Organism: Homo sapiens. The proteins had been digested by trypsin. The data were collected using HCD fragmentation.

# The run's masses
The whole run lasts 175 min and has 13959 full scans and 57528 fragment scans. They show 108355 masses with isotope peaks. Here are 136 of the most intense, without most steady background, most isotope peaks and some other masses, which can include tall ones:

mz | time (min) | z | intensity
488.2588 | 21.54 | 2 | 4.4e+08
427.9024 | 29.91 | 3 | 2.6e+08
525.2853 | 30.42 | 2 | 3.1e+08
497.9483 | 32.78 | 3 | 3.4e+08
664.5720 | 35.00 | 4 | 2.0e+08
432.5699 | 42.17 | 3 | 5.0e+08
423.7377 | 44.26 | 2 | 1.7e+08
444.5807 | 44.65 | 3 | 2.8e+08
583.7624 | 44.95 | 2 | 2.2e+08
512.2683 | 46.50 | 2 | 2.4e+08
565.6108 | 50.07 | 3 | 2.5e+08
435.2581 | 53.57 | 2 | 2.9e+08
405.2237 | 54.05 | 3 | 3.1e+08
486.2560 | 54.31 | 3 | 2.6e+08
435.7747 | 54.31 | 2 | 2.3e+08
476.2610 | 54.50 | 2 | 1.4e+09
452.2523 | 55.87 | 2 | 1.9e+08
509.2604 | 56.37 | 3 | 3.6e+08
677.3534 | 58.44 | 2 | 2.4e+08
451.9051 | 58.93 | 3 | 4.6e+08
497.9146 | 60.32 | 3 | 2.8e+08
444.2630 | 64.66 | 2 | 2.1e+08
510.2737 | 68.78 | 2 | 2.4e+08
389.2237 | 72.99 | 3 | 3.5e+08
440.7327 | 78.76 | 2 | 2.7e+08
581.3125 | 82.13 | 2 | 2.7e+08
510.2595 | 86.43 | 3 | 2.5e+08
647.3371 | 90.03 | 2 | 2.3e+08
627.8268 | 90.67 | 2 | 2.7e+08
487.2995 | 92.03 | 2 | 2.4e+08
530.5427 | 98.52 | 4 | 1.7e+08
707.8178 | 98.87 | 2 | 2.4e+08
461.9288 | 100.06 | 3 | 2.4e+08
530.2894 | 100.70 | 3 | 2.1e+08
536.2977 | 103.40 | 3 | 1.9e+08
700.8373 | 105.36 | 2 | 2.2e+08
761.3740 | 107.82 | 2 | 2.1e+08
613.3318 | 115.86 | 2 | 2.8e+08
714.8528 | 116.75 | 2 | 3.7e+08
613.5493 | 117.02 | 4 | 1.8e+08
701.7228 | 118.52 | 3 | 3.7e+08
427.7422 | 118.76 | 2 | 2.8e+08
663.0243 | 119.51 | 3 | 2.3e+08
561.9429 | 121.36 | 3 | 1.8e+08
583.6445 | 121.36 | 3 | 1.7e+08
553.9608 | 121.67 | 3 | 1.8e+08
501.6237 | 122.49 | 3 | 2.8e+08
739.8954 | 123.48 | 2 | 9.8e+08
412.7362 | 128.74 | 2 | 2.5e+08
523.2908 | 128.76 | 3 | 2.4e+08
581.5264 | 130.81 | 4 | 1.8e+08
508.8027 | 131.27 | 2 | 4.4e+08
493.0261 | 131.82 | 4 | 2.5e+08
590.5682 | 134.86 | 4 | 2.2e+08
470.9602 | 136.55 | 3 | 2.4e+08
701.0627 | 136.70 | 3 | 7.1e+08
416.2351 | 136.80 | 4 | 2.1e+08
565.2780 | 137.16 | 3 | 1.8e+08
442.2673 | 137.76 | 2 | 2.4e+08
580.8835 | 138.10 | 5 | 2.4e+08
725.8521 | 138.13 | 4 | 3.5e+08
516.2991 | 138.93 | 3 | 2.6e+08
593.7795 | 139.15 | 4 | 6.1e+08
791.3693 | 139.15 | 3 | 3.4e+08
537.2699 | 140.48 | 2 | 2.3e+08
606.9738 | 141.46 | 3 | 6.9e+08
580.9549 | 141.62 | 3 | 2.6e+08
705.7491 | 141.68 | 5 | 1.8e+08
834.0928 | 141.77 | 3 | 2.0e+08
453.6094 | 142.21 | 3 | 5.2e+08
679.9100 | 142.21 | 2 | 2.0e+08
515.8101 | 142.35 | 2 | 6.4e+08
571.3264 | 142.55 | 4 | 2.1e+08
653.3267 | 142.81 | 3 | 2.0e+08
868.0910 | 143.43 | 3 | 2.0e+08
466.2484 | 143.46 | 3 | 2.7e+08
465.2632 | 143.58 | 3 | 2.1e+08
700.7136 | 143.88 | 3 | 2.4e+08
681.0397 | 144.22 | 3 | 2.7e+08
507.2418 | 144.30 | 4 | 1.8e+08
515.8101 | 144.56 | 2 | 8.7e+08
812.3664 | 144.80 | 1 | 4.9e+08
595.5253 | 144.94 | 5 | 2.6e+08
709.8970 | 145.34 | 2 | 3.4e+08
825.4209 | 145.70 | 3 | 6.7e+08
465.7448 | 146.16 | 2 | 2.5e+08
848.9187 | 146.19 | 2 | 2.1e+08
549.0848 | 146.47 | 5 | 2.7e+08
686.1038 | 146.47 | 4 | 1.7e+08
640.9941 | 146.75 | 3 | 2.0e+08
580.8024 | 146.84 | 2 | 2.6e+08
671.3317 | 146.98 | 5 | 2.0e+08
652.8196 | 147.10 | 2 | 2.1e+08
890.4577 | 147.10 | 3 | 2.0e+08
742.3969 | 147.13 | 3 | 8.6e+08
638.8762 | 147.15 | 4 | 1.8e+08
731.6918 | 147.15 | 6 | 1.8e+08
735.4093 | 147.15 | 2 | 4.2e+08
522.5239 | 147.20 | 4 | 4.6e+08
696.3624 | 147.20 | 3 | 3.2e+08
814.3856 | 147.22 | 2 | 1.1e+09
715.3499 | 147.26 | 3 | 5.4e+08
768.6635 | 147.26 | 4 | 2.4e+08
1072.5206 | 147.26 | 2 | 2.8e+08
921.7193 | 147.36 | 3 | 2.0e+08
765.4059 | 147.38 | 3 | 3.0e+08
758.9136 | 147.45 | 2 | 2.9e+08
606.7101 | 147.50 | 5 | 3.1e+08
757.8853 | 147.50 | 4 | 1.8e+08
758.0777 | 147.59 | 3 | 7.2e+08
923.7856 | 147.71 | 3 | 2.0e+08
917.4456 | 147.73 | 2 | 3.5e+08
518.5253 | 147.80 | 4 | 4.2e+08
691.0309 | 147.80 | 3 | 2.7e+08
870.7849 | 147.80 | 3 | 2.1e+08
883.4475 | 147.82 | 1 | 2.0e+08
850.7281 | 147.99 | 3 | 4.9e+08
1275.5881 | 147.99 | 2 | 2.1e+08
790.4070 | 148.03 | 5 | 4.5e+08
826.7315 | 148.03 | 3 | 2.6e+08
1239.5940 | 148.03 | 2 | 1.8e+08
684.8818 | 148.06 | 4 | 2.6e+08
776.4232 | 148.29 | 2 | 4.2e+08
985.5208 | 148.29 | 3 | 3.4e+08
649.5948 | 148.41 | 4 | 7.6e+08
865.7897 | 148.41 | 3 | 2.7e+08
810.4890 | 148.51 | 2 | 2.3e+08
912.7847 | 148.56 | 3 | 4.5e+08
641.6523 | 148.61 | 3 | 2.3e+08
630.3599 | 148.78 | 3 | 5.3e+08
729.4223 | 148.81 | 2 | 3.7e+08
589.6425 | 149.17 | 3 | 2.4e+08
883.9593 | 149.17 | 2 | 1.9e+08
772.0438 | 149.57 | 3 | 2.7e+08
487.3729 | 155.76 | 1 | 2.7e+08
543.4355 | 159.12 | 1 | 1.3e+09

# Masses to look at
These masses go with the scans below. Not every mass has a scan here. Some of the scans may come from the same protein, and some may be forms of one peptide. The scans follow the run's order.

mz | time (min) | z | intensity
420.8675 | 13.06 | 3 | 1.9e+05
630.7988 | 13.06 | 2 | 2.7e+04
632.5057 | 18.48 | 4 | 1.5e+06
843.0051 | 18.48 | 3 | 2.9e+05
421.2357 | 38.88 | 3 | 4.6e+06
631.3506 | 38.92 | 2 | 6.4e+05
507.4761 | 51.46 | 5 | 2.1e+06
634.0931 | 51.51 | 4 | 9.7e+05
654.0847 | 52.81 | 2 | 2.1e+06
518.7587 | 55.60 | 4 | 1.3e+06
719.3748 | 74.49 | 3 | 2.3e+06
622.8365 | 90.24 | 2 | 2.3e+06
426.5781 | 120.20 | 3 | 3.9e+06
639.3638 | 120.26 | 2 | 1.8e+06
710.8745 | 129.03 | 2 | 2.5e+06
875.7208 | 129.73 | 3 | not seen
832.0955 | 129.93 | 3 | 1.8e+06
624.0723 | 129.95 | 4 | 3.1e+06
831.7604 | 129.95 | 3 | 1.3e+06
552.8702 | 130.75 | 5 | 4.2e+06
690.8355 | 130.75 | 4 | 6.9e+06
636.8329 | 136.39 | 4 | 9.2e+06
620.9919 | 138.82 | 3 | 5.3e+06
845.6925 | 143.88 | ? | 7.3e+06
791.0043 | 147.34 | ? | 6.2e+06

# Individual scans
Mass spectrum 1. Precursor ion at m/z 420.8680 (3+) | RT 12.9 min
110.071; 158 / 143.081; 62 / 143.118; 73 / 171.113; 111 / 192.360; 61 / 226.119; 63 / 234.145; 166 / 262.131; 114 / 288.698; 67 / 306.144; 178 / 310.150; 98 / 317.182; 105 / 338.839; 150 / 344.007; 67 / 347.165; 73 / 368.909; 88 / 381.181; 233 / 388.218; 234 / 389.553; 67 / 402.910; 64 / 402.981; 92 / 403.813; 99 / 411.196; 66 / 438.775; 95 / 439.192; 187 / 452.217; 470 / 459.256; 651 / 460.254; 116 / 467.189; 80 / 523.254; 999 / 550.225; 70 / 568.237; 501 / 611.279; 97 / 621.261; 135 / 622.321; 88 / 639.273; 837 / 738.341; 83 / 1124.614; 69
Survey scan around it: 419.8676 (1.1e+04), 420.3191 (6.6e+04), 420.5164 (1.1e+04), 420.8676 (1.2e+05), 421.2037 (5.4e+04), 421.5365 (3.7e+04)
Fragment ions: y2 = 234.145; y3 = 381.181; y4 = 452.217; y5 = 523.254; y5^2 = 262.131; y6 = 622.321; b3 = 310.150; b4 = 439.192; b5 = 568.237; b6 = 639.273; b7 = 738.341; y3-CH4SO = 317.182; y4-CH4SO = 388.218; y5-CH4SO = 459.256; b5-H2O = 550.225; b6-H2O = 621.261; a4 = 411.196; a6 = 611.279; int(AA) = 143.081; int(AV-CO) = 143.118; int(AV) = 171.113; int(HEEA) = 467.189; imm H = 110.071
Possible peptides:
* ATHEEAVAAM(+15.99)SK (99%)
From: Heterogeneous nuclear ribonucleoprotein F (HNRNPF, P52597)

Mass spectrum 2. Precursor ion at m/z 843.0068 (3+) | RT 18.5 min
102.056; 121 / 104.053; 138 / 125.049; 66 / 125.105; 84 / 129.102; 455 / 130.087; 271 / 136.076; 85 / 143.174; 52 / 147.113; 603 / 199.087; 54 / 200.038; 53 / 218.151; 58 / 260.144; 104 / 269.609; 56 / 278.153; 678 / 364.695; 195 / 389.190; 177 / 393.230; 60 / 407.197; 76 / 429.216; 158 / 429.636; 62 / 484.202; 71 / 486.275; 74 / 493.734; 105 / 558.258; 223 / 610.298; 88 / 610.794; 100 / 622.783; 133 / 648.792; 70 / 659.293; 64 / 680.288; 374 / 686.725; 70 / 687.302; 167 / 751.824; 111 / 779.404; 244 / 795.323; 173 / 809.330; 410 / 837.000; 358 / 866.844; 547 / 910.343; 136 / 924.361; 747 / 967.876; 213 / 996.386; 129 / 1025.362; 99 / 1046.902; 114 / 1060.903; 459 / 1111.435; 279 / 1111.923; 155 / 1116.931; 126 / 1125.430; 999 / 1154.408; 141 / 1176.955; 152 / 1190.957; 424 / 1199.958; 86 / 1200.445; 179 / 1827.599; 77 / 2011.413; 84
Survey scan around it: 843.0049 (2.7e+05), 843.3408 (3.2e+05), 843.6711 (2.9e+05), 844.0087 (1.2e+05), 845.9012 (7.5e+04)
Fragment ions: y1 = 147.113; y2 = 278.153; y3 = 407.197; y6 = 680.288; y7 = 795.323; y8 = 910.343; y9 = 1025.362; y10 = 1154.408; b7^2 = 364.695; b8^2 = 429.216; b9^2 = 493.734; b10^2 = 558.258; b11^2 = 622.783; b12^2 = 687.302; b13^2 = 751.824; b14^2 = 809.330; b15^2 = 866.844; b16^2 = 924.361; b17^2 = 967.876; b18^2 = 996.386; b19^2 = 1060.903; b20^2 = 1125.430; b21^2 = 1190.957; y1-H2O = 129.102; y1-NH3 = 130.087; y2-H2O = 260.144; y3-H2O = 389.190; b20-NH3^2 = 1116.931; parent-H2O^3 = 837.000; imm E = 102.056; imm M = 104.053
Possible peptides:
* ASRRGAEEEEEEEDDDSGEEMK (99%)
From: Dematin (DMTN, Q08495)

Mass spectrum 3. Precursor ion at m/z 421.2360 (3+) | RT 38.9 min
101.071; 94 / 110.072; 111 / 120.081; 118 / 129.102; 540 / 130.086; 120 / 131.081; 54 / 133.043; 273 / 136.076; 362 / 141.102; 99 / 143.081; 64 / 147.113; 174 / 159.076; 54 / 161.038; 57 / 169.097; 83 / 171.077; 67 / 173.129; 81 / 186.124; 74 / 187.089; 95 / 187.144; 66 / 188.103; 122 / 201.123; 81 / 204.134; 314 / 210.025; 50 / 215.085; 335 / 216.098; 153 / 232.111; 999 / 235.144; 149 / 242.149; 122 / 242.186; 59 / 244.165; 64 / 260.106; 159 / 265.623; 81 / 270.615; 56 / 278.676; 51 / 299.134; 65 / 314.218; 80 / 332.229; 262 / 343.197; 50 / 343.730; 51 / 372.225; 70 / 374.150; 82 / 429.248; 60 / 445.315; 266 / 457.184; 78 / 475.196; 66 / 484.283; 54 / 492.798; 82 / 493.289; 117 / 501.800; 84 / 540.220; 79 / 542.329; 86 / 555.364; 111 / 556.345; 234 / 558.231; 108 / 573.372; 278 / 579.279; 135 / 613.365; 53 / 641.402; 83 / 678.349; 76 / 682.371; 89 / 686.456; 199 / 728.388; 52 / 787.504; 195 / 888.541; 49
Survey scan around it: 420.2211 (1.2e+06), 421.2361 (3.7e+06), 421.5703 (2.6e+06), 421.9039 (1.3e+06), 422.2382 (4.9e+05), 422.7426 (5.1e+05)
Fragment ions: y1 = 147.113; y2 = 204.134; y3 = 332.229; y4 = 445.315; y5 = 573.372; y6 = 686.456; y6^2 = 343.730; y7 = 787.504; y8 = 888.541; y9^2 = 501.800; b2 = 260.106; b3 = 374.150; b4 = 475.196; y1-H2O = 129.102; y1-NH3 = 130.086; y2-H2O = 186.124; y3-H2O = 314.218; y5-NH3 = 556.345; y5-NH3^2 = 278.676; y9-H2O^2 = 492.798; y9-NH3^2 = 493.289; y10-H2O^2 = 542.329; b4-H2O = 457.184; b5-H2O = 558.231; a1 = 133.043; a2 = 232.111; int(NT-CO) = 188.103; int(NT) = 216.098; int(LQ) = 242.149; int(IK) = 242.186; int(TLQ) = 343.197; imm Q = 101.071
Possible peptides:
* C(+57.02)VNTTLQIKGK (99%)
From: Adenylyl cyclase-associated protein 1 (CAP1, Q01518)

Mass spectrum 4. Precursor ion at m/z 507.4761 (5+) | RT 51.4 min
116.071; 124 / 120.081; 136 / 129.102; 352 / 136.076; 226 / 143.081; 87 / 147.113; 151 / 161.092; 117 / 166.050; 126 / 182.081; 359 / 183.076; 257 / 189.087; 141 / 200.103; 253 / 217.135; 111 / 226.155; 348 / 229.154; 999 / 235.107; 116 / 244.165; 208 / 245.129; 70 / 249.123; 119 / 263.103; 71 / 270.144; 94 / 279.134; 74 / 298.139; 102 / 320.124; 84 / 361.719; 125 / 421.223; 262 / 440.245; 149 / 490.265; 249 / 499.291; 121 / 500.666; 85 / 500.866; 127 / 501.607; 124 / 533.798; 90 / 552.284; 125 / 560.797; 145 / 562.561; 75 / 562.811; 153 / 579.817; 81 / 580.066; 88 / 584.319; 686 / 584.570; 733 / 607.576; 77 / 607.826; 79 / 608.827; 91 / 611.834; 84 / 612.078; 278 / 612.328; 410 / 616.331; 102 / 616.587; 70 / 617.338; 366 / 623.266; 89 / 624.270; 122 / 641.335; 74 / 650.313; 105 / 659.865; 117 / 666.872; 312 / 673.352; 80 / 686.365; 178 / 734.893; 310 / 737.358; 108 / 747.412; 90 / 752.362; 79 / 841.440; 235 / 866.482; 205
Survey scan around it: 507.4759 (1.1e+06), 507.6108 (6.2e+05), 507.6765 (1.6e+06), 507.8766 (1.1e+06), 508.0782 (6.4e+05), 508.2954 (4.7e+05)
Fragment ions: y1 = 147.113; y2 = 244.165; y6 = 616.331; y8 = 841.440; y8^2 = 421.223; y10^2 = 533.798; y13^2 = 686.365; y14^2 = 734.893; y14^3 = 490.265; y17^3 = 584.319; b2 = 200.103; y1-H2O = 129.102; y2-H2O = 226.155; y11-NH3^2 = 560.797; b2-NH3 = 183.076; imm F = 120.081
Possible peptides:
* AQSGPVRSGPKPFSAPKPQTSPSPK (90%)
From: Adenylyl cyclase-associated protein 1 (CAP1, Q01518)

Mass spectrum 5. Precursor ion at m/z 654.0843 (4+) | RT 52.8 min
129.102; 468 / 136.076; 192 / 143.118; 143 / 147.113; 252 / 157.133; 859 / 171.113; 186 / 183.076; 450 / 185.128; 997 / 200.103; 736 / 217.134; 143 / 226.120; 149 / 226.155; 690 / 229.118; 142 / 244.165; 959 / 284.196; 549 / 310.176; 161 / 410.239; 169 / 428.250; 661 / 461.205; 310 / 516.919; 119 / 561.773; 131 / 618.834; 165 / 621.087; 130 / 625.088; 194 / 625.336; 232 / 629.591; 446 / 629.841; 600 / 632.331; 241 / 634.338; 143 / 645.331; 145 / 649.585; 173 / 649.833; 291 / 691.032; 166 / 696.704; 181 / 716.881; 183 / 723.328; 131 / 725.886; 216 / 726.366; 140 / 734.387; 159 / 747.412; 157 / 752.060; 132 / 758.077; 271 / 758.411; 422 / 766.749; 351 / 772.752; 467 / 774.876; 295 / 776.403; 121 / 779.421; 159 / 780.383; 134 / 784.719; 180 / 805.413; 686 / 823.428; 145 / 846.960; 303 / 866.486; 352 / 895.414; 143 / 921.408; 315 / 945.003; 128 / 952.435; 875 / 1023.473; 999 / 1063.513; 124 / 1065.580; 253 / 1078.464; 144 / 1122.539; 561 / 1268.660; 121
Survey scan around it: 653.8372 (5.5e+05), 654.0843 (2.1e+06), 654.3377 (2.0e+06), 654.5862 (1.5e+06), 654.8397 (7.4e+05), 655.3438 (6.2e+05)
Against scan 4, this peptide measures about 79.96 Da heavier. Recurring here: scan 4's b2, y1 and y2. Shifted by that mass, divided by the ion's charge: scan 4's y8 to 921.408, y8^2 to 461.205, y14^2 to 774.876, y14^3 to 516.919.
Fragment ions: y1 = 147.113; y2 = 244.165; y4 = 428.250; y8 = 921.408; y8^2 = 461.205; y14^2 = 774.876; y14^3 = 516.919; y22^3 = 776.403; y23^3 = 805.413; b2 = 200.103; b11 = 1065.580; b15^2 = 734.387; b17^2 = 846.960; y1-H2O = 129.102; y2-H2O = 226.155; y4-H2O = 410.239; y8-H3PO4 = 823.428; b2-NH3 = 183.076; parent-H3PO4^4 = 629.591; parent-H2O^4 = 649.585; parent-NH3^4 = 649.833; parent-H3PO4^4 isotope = 629.841
Possible peptides:
* AQSGPVRSGPKPFSAPKPQTS(+79.97)PSPK (70%)
* AQSGPVRSGPKPFSAPKPQT(+79.97)SPSPK (15%)
Too few site-determining ions to place the modification firmly.
From: Adenylyl cyclase-associated protein 1 (CAP1, Q01518)

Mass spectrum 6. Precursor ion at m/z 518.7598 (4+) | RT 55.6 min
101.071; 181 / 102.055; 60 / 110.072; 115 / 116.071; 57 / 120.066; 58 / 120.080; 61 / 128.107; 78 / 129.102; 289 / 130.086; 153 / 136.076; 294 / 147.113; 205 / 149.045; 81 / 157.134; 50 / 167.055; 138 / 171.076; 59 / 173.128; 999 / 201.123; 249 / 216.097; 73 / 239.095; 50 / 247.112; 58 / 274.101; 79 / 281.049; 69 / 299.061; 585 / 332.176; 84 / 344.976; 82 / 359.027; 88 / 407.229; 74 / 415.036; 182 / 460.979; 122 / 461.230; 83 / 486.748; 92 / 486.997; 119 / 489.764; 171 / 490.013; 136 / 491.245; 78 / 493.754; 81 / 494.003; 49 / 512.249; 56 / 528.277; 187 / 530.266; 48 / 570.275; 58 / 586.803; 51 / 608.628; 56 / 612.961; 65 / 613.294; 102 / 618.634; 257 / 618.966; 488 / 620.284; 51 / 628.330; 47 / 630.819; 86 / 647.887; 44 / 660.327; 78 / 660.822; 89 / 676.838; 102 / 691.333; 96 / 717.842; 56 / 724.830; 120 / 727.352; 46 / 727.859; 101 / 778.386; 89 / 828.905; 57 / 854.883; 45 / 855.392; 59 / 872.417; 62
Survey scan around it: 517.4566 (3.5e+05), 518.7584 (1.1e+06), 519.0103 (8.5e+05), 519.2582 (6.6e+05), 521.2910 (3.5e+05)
Fragment ions: y1 = 147.113; y3 = 407.229; y10^2 = 630.819; y12^2 = 727.859; y13^2 = 778.386; y14^2 = 828.905; y15^2 = 872.417; b2 = 201.123; y1-H2O = 129.102; y1-NH3 = 130.086; a2 = 173.128; imm Q = 101.071; imm H = 110.072; imm Y = 136.076
Possible peptides:
* TVQSTTGHC(+57.02)VHMRGLPYK (90%)
From: Heterogeneous nuclear ribonucleoprotein F (HNRNPF, P52597)

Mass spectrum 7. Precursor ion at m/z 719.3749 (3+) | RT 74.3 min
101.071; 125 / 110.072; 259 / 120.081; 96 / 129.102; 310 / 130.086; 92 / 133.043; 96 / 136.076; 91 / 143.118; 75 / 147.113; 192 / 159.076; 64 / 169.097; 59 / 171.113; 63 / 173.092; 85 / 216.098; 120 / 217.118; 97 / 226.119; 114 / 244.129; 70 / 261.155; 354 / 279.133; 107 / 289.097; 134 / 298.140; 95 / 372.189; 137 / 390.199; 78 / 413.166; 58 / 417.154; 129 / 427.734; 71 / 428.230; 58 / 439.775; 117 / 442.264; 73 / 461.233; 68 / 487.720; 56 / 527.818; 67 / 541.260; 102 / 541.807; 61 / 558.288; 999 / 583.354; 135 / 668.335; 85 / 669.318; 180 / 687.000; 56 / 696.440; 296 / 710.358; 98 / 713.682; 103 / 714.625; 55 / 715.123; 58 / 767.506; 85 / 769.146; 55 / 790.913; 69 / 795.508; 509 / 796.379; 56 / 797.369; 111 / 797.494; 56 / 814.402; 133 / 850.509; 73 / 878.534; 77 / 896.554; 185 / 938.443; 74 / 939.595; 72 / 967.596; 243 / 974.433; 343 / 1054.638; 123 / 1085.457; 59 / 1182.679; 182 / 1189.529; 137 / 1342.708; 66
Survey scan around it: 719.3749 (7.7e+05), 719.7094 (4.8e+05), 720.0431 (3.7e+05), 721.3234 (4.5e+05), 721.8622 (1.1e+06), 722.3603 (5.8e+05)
Fragment ions: y1 = 147.113; y2 = 261.155; y3 = 390.199; y4 = 461.233; y5 = 558.288; y7 = 814.402; y8 = 974.433; y8^2 = 487.720; y10 = 1189.529; b5 = 583.354; b6 = 696.440; b7 = 795.508; b8 = 896.554; b9 = 967.596; b10 = 1054.638; b10^2 = 527.818; b11 = 1182.679; b12 = 1342.708; y1-H2O = 129.102; y1-NH3 = 130.086; y2-NH3 = 244.129; y3-H2O = 372.189; y5-NH3 = 541.260; y6-H2O = 668.335; y6-NH3 = 669.318; y7-NH3 = 797.369; y9-NH3 = 1085.457; b8-H2O = 878.534; b8-H2O^2 = 439.775; b14-H2O^2 = 790.913; a9 = 939.595; int(AS) = 159.076; int(PA) = 169.097; int(TA) = 173.092; int(SQ) = 216.098; int(QP) = 226.119; int(QC(+57.02)) = 289.097; int(PAE) = 298.140; int(QC(+57.02)Q) = 417.154; imm Q = 101.071; imm C(cam) = 133.043
Possible peptides:
* LERALLVTASQC(+57.02)QQPAENK (99%)
From: Adenylyl cyclase-associated protein 1 (CAP1, Q01518)

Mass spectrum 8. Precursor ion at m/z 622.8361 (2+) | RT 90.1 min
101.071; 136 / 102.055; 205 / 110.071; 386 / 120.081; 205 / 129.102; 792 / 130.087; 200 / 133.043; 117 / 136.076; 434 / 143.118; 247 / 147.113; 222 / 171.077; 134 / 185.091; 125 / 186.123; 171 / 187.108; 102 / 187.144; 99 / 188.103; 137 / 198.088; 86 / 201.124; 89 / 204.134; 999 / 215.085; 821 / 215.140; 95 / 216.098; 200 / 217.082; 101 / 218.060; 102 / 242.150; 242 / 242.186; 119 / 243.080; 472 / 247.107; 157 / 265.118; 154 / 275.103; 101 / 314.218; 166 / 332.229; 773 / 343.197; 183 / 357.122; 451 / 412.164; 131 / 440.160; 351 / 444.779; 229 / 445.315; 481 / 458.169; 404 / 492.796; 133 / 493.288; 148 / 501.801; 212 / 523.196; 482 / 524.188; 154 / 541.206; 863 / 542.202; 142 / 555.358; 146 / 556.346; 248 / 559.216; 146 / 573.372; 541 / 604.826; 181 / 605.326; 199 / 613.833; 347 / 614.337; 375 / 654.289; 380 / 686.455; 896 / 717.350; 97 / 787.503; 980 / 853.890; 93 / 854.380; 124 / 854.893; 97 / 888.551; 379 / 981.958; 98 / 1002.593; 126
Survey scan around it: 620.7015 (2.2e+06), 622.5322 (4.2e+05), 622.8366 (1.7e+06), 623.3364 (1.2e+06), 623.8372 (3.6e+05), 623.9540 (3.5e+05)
Against scan 3, the neutral mass is about 17.03 Da lighter. Recurring here: that scan's y2, y3, y4, y5, y6, y7, y8 and y9^2. Shifted by that mass: that scan's b2 to 243.080, b3 to 357.122, b4 to 458.169.
Fragment ions: y1 = 147.113; y2 = 204.134; y3 = 332.229; y4 = 445.315; y5 = 573.372; y6 = 686.455; y7 = 787.503; y8 = 888.551; y8^2 = 444.779; y9 = 1002.593; y9^2 = 501.801; b2 = 243.080; b3 = 357.122; b4 = 458.169; b5 = 559.216; y1-H2O = 129.102; y1-NH3 = 130.087; y2-H2O = 186.123; y2-NH3 = 187.108; y3-H2O = 314.218; y5-NH3 = 556.346; y9-H2O^2 = 492.796; y9-NH3^2 = 493.288; b4-H2O = 440.160; b5-H2O = 541.206; b6-H2O = 654.289; a2 = 215.085; parent-H2O^2 = 613.833; int(TL-CO) = 187.144; int(NT-CO) = 188.103; int(NT-H2O) = 198.088; int(TL) = 215.140; int(NT) = 216.098; int(LQ) = 242.150; int(IK) = 242.186; int(TLQ) = 343.197; imm Q = 101.071; parent-H2O^2 isotope = 614.337
Possible peptides:
* C(+39.99)VNTTLQIKGK (75%)
From: Adenylyl cyclase-associated protein 1 (CAP1, Q01518), if the peptide is right

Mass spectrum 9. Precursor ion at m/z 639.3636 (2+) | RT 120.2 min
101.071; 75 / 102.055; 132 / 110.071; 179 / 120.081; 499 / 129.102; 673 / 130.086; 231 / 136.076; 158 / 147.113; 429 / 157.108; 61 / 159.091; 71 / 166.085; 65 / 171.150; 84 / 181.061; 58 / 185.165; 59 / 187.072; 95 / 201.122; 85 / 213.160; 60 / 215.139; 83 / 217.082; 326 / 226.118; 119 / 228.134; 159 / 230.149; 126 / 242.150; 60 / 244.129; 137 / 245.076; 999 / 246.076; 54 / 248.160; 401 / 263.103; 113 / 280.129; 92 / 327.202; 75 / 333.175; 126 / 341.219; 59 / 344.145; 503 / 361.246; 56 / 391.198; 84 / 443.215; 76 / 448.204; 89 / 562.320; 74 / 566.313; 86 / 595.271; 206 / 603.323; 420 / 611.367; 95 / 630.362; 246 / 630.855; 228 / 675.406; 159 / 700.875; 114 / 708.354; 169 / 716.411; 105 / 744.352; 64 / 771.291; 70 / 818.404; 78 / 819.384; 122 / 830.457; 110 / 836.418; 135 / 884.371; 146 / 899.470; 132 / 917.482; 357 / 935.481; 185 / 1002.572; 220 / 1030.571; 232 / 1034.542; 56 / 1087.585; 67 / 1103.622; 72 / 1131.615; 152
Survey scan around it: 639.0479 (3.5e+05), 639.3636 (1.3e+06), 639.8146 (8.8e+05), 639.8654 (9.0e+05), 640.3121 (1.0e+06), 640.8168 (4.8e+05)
Fragment ions: y1 = 147.113; y2 = 248.160; y3 = 361.246; y6 = 562.320; y7 = 675.406; b5 = 603.323; b6 = 716.411; b8 = 830.457; b9 = 917.482; b10 = 1030.571; b11 = 1131.615; b11^2 = 566.313; y1-H2O = 129.102; y1-NH3 = 130.086; y2-H2O = 230.149; y11-H2O = 1103.622; b9-H2O = 899.470; a10 = 1002.572; parent-H2O^2 = 630.362; parent-NH3^2 = 630.855; int(IGG) = 228.134; imm F = 120.081
Possible peptides:
* RFAIDIGGSLTK (99%)
From: 4'-phosphopantetheine phosphatase (PANK4, Q9NVE7)

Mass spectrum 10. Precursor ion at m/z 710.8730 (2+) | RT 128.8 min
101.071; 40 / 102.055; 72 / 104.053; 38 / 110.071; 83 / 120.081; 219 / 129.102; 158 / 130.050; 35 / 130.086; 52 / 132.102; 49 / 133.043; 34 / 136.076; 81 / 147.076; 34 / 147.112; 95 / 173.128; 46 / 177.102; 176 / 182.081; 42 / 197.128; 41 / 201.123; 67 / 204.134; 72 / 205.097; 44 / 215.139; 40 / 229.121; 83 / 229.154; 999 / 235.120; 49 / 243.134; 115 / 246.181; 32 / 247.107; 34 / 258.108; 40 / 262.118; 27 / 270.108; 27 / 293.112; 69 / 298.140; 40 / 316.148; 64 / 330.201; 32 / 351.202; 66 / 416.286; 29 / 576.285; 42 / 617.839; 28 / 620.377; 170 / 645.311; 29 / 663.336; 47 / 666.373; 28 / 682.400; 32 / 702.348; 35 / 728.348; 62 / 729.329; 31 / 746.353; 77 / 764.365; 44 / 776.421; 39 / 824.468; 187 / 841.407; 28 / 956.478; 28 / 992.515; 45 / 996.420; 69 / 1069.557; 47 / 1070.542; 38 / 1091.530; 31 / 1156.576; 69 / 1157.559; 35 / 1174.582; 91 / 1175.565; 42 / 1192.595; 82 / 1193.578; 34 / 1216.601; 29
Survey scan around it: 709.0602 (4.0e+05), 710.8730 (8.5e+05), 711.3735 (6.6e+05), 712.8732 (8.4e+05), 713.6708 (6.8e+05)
Fragment ions: y1 = 132.102; y2 = 229.154; y3 = 330.201; y6 = 645.311; y9 = 992.515; b2 = 229.121; b3 = 316.148; b6 = 663.336; b7 = 776.421; b10 = 1091.530; b11 = 1192.595; b3-H2O = 298.140; b11-H2O = 1174.582; b11-NH3 = 1175.565; a2 = 201.123; parent-NH3^2 = 702.348; int(PHLNN) = 576.285; imm H = 110.071
Possible peptides:
* IDSIPHLNNSTPL (99%)
From: Far upstream element-binding protein 3 (FUBP3, Q96I24)

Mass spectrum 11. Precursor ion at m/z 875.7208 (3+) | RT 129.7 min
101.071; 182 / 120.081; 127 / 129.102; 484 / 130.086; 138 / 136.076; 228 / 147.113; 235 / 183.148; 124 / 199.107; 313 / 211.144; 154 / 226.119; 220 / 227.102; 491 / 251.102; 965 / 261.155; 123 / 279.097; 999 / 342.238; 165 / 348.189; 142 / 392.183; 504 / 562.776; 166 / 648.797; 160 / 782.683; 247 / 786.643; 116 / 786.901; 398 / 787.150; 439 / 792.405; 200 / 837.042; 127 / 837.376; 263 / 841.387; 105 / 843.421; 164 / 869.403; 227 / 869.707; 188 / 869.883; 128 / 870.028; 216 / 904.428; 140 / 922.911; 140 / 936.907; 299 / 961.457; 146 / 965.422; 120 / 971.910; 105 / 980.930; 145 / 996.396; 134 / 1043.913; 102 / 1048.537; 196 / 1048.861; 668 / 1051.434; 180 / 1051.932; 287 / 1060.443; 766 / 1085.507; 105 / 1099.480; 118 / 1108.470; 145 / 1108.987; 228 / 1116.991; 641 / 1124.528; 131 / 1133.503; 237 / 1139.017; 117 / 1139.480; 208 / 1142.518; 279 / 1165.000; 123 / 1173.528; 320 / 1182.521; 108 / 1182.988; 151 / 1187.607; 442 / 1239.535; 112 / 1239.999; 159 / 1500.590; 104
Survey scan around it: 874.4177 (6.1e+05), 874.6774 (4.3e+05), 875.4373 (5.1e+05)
Fragment ions: y1 = 147.113; y2 = 261.155; y3 = 348.189; y9 = 1124.528; y9^2 = 562.776; y11^2 = 648.797; y14^2 = 841.387; y15^2 = 922.911; y17^2 = 1060.443; y18^2 = 1116.991; y19^2 = 1173.528; y19^3 = 782.683; y20^3 = 837.042; b2 = 279.097; b3 = 392.183; b12 = 1500.590; b19^2 = 1182.521; b20^2 = 1239.535; y1-H2O = 129.102; y1-NH3 = 130.086; y16-NH3^2 = 971.910; y17-H2O^2 = 1051.434; y17-NH3^2 = 1051.932; y18-NH3^2 = 1108.470; y19-NH3^2 = 1165.000; a2 = 251.102; parent-NH3^3 = 869.707; imm Y = 136.076; y20^3 isotope = 837.376
Possible peptides:
* DYLLC(+57.02)DYNRDGDSYRSPWSNK as its M+1 isotope (99%)
From: F-actin-capping protein subunit beta (CAPZB, P47756)

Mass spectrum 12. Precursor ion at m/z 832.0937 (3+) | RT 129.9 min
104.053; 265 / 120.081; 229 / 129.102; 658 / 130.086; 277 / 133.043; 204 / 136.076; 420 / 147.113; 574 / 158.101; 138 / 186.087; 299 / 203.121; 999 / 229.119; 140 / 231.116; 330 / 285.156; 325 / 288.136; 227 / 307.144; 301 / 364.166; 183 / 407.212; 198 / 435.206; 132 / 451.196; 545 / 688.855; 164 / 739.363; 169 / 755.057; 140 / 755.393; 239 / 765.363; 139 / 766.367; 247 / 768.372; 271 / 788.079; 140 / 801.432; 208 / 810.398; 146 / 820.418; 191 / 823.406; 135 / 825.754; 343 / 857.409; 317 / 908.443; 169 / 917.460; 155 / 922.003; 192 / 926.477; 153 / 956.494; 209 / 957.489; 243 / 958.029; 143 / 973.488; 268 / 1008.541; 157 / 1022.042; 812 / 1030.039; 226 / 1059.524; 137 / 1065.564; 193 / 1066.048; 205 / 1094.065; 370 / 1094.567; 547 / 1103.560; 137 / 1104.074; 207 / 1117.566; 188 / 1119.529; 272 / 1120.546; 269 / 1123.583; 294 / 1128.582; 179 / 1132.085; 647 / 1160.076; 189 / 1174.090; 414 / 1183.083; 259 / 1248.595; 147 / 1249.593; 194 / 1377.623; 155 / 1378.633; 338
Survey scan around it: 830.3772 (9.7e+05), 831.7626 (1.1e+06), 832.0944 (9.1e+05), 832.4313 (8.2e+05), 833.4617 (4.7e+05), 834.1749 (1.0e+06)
Fragment ions: y1 = 147.113; y2 = 307.144; y3 = 364.166; y4 = 451.196; y12^2 = 688.855; y15^2 = 810.398; y18^2 = 973.488; y19^2 = 1030.039; y20^2 = 1103.560; y21^2 = 1132.085; y21^3 = 755.057; y22^3 = 788.079; b2 = 231.116; b3 = 288.136; b4 = 435.206; b11 = 1117.566; b15^2 = 801.432; b17^2 = 922.003; b19^2 = 1022.042; b20^2 = 1065.564; b21^2 = 1094.065; b22^2 = 1174.090; y1-H2O = 129.102; y1-NH3 = 130.086; y17-NH3^2 = 908.443; y20-H2O^2 = 1094.567; y21-NH3^2 = 1123.583; a2 = 203.121; a4 = 407.212; parent-H2O^3 = 825.754; imm M = 104.053; imm F = 120.081; imm C(cam) = 133.043; y21^3 isotope = 755.393
Possible peptides:
* MVGFIIGRGGEQISRIQAESGC(+57.02)K as its M+1 isotope (99%)
From: Far upstream element-binding protein 3 (FUBP3, Q96I24)

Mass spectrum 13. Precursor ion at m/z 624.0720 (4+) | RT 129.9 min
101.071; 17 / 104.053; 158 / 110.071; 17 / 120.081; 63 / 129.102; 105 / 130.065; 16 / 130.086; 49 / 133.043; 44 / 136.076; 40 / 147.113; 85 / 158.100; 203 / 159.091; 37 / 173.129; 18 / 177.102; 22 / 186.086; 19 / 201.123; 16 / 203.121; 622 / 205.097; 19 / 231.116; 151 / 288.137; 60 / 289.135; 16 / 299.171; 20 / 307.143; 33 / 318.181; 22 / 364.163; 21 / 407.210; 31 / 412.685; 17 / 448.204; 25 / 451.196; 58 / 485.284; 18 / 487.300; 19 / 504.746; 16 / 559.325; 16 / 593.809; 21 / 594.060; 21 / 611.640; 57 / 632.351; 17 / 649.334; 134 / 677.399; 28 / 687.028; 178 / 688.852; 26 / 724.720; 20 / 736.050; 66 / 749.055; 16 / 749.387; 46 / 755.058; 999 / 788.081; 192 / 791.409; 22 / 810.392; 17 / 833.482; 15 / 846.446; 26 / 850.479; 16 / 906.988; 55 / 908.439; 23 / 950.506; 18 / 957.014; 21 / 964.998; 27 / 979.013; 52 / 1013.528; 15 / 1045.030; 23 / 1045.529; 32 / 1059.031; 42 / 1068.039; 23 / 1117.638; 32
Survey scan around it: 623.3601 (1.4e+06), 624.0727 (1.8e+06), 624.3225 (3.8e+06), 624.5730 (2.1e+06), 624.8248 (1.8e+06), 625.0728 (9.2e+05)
Fragment ions: y1 = 147.113; y2 = 307.143; y3 = 364.163; y4 = 451.196; y12^2 = 688.852; y15^2 = 810.392; y17^3 = 611.640; y18^3 = 649.334; y19^3 = 687.028; y20^3 = 736.050; y21^3 = 755.058; y22^3 = 788.081; b2 = 231.116; b3 = 288.137; y1-H2O = 129.102; y1-NH3 = 130.086; y2-H2O = 289.135; y17-NH3^2 = 908.439; b19-NH3^2 = 1013.528; a2 = 203.121; int(IS-CO) = 173.129; int(GF-CO) = 177.102; int(IS) = 201.123; int(GF) = 205.097; int(GFI) = 318.181; int(QISR) = 485.284; imm Q = 101.071; imm M = 104.053; imm F = 120.081; imm C(cam) = 133.043
Possible peptides:
* MVGFIIGRGGEQISRIQAESGC(+57.02)K (99%)
From: Far upstream element-binding protein 3 (FUBP3, Q96I24)

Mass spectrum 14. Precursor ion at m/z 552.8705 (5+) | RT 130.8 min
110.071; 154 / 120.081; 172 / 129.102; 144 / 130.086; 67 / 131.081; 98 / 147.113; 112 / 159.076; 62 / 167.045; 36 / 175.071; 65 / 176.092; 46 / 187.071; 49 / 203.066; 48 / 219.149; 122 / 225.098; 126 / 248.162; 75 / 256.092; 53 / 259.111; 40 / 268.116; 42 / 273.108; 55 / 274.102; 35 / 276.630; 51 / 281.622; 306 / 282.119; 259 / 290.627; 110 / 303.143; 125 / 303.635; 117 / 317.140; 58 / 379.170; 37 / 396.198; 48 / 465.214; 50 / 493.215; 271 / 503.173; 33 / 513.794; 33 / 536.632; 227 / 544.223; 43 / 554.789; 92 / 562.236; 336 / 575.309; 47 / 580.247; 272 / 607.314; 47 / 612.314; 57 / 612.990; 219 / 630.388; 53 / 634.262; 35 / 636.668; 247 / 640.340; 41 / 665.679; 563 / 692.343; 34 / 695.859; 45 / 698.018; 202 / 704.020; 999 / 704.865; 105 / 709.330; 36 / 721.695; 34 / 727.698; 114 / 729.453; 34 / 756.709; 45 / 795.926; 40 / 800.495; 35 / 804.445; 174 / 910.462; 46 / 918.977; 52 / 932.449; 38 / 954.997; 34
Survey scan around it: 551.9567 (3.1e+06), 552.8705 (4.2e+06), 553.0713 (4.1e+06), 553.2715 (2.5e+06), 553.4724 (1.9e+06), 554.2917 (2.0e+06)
Fragment ions: y1 = 147.113; y2 = 248.162; y4 = 465.214; y6 = 709.330; y14^2 = 804.445; y14^3 = 536.632; y16^2 = 918.977; y16^3 = 612.990; y17^3 = 636.668; y18^3 = 665.679; y19^3 = 704.020; y20^3 = 727.698; y21^3 = 756.709; b2 = 225.098; b3 = 282.119; b4 = 379.170; b5 = 493.215; b6 = 580.247; b6^2 = 290.627; y1-H2O = 129.102; y1-NH3 = 130.086; y14-NH3^2 = 795.926; y16-NH3^2 = 910.462; b6-H2O = 562.236; b6-H2O^2 = 281.622; b7-NH3 = 634.262; b7-H2O^2 = 317.140; b18-H2O^2 = 932.449; int(SA-CO) = 131.081; int(SA) = 159.076; int(DS-CO) = 175.071; int(AD) = 187.071; int(DS) = 203.066; int(SAD-H2O) = 256.092; int(SAD) = 274.102; imm H = 110.071; imm F = 120.081
Possible peptides:
* HSGPNSADSANDGFVRLRGLPFGC(+57.02)TK (99%)
From: Heterogeneous nuclear ribonucleoprotein F (HNRNPF, P52597)

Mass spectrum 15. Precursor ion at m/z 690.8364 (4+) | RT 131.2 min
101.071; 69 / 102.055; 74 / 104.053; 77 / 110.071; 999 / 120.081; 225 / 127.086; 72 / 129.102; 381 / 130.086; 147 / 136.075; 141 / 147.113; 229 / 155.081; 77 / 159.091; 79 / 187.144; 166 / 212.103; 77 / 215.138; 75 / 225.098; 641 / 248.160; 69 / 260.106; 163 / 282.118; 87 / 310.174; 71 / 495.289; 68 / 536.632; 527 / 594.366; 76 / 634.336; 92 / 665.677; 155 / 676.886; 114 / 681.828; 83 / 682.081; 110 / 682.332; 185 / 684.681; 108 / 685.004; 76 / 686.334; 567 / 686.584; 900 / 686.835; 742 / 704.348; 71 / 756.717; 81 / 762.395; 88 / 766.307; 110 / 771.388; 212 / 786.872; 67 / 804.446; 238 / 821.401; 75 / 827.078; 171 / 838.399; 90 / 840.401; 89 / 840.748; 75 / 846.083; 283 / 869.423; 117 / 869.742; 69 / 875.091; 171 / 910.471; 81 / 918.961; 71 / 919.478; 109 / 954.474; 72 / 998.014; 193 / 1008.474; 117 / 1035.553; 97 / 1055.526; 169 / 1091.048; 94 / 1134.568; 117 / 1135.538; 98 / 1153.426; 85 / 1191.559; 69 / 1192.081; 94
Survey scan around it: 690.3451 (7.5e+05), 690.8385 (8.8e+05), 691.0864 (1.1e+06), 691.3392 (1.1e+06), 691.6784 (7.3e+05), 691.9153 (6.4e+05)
The same neutral mass as scan 14, at another charge and at about the same time. The peaks in common include that scan's b2, b3, y1, y2, y14^2, y14^3, y18^3 and y21^3.
Fragment ions: y1 = 147.113; y2 = 248.160; y9 = 1035.553; y14^2 = 804.446; y14^3 = 536.632; y18^2 = 998.014; y18^3 = 665.677; y19^2 = 1055.526; y20^2 = 1091.048; y21^2 = 1134.568; y21^3 = 756.717; y23^3 = 827.078; y24^3 = 846.083; y25^3 = 875.091; b2 = 225.098; b3 = 282.118; b8 = 766.307; b20^3 = 684.681; b24^3 = 838.399; y1-H2O = 129.102; y1-NH3 = 130.086; y16-NH3^2 = 910.471; parent-H2O^4 = 686.334; parent-NH3^4 = 686.584; int(GP-CO) = 127.086; int(GP) = 155.081; int(PN) = 212.103; imm H = 110.071; imm F = 120.081; parent-NH3^4 isotope = 686.835
Possible peptides:
* HSGPNSADSANDGFVRLRGLPFGC(+57.02)TK (90%)
From: Heterogeneous nuclear ribonucleoprotein F (HNRNPF, P52597)

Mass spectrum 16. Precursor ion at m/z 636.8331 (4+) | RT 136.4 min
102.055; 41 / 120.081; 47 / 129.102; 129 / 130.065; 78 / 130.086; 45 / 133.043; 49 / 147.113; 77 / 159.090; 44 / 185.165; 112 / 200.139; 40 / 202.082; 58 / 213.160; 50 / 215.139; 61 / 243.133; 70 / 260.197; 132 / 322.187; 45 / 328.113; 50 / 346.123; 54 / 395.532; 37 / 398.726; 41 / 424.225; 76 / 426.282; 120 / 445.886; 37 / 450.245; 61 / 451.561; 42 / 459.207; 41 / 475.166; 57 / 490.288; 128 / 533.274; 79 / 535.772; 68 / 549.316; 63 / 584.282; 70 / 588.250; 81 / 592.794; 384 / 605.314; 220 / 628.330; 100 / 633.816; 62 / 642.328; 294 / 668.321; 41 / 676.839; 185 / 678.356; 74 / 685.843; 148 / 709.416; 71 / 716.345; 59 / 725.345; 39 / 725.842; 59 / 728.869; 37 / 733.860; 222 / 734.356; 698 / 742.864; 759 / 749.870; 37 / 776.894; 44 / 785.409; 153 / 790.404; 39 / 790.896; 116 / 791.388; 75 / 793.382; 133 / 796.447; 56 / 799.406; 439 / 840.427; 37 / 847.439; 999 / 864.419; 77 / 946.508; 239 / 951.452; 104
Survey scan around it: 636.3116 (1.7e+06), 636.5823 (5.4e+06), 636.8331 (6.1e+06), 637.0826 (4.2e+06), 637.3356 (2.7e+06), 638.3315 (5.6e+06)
Fragment ions: y1 = 147.113; y2 = 260.197; y4 = 490.288; y5 = 605.314; y6 = 734.356; y7 = 847.439; y7^2 = 424.225; y8 = 946.508; b8^2 = 535.772; b9^2 = 592.794; b9^3 = 395.532; b10^2 = 642.328; b11^2 = 685.843; b12^2 = 742.864; b13^2 = 799.406; b13^3 = 533.274; y1-H2O = 129.102; y1-NH3 = 130.086; y6-H2O = 716.345; b9-NH3^2 = 584.282; b10-NH3^2 = 633.816; b11-H2O^2 = 676.839; b12-H2O^2 = 733.860; b13-H2O^2 = 790.404; b13-NH3^2 = 790.896; b14-NH3^2 = 840.427; int(LV-CO) = 185.165; int(SN) = 202.082; int(LV) = 213.160; int(IE-CO) = 215.139; int(IE) = 243.133; int(EDT-H2O) = 328.113; int(EDT) = 346.123; int(IEDT) = 459.207; int(EDTE) = 475.166; imm E = 102.055; imm W = 159.090
Possible peptides:
* KWRVENQENVSNLVIEDTELK as its M+1 isotope (99%)
From: Adenylyl cyclase-associated protein 1 (CAP1, Q01518)

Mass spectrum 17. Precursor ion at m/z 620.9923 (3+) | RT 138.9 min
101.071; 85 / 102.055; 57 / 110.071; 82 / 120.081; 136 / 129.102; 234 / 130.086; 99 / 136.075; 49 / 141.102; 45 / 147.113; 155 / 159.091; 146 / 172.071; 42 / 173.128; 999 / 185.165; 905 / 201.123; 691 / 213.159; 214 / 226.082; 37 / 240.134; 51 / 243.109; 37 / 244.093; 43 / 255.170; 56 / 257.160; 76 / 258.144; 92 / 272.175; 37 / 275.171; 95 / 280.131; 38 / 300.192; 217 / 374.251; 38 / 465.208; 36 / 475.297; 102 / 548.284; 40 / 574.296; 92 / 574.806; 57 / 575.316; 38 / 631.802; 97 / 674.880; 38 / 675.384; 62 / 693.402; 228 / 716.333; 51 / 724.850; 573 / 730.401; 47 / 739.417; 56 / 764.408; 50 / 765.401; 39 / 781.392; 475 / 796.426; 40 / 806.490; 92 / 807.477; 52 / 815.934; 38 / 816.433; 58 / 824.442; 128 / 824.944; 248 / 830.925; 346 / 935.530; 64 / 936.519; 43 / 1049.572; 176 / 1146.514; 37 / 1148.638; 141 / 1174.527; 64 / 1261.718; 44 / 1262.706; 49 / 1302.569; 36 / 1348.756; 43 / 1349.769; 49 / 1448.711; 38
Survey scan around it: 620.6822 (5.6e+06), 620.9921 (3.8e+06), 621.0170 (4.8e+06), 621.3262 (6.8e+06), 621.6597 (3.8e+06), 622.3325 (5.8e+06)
Fragment ions: y1 = 147.113; y2 = 275.171; y4 = 548.284; y9^2 = 574.296; y11^2 = 724.850; y12^2 = 781.392; y13^2 = 830.925; b2 = 201.123; b3 = 300.192; y1-H2O = 129.102; y1-NH3 = 130.086; y2-H2O = 257.160; y2-NH3 = 258.144; y11-NH3^2 = 716.333; a2 = 173.128; imm Q = 101.071; imm W = 159.091
Possible peptides:
* SLVIWDNDRLTC(+57.02)IQK (99%)
From: Retinoid-binding protein 7 (RBP7, Q96R05)
Likely also present: VIGNQSLVNELAFTARK (3+), giving b2 = 213.159; y3 = 374.251; y4 = 475.297; y6 = 693.402; y7 = 806.490; y8 = 935.530; y9 = 1049.572; y10 = 1148.638; y11 = 1261.718; y12 = 1348.756

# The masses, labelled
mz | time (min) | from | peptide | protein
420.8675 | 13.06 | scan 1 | ATHEEAVAAM(+15.99)SK | HNRNPF
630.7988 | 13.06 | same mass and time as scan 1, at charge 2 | ATHEEAVAAM(+15.99)SK | HNRNPF
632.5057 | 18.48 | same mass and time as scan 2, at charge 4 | ASRRGAEEEEEEEDDDSGEEMK | DMTN
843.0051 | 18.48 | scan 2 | ASRRGAEEEEEEEDDDSGEEMK | DMTN
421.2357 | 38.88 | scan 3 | C(+57.02)VNTTLQIKGK | CAP1
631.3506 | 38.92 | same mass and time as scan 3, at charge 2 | C(+57.02)VNTTLQIKGK | CAP1
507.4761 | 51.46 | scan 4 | AQSGPVRSGPKPFSAPKPQTSPSPK | CAP1
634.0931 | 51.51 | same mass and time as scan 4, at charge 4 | AQSGPVRSGPKPFSAPKPQTSPSPK | CAP1
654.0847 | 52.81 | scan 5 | AQSGPVRSGPKPFSAPKPQTS(+79.97)PSPK (site uncertain) | CAP1
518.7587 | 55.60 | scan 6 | TVQSTTGHC(+57.02)VHMRGLPYK | HNRNPF
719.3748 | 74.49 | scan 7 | LERALLVTASQC(+57.02)QQPAENK | CAP1
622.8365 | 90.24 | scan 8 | C(+39.99)VNTTLQIKGK (uncertain) | CAP1, if the peptide is right
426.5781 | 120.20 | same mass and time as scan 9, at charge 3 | RFAIDIGGSLTK | PANK4
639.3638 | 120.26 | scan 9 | RFAIDIGGSLTK | PANK4
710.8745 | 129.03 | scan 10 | IDSIPHLNNSTPL | FUBP3
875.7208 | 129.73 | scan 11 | DYLLC(+57.02)DYNRDGDSYRSPWSNK as its M+1 isotope | CAPZB
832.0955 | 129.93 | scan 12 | MVGFIIGRGGEQISRIQAESGC(+57.02)K as its M+1 isotope | FUBP3
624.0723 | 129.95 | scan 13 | MVGFIIGRGGEQISRIQAESGC(+57.02)K | FUBP3
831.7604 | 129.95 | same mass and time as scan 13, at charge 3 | MVGFIIGRGGEQISRIQAESGC(+57.02)K | FUBP3
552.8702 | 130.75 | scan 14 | HSGPNSADSANDGFVRLRGLPFGC(+57.02)TK | HNRNPF
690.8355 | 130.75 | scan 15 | HSGPNSADSANDGFVRLRGLPFGC(+57.02)TK | HNRNPF
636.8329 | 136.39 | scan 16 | KWRVENQENVSNLVIEDTELK as its M+1 isotope | CAP1
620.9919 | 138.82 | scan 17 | SLVIWDNDRLTC(+57.02)IQK | RBP7
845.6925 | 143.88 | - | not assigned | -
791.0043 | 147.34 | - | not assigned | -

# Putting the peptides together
- Scans 1, 6, 14 and 15: 3 peptides of Heterogeneous nuclear ribonucleoprotein F (HNRNPF, P52597). These scans cover residues 99-124, 282-299 and 336-347 of its 415 residues.
- Scans 3, 4, 5, 7 and 16: 4 peptides of Adenylyl cyclase-associated protein 1 (CAP1, Q01518). These scans cover residues 82-100, 288-312, 328-348 and 356-366 of its 475 residues. Scan 8 may belong here too.
- Scans 10, 12 and 13: 2 peptides of Far upstream element-binding protein 3 (FUBP3, Q96I24). These scans cover residues 33-45 and 88-110 of its 572 residues.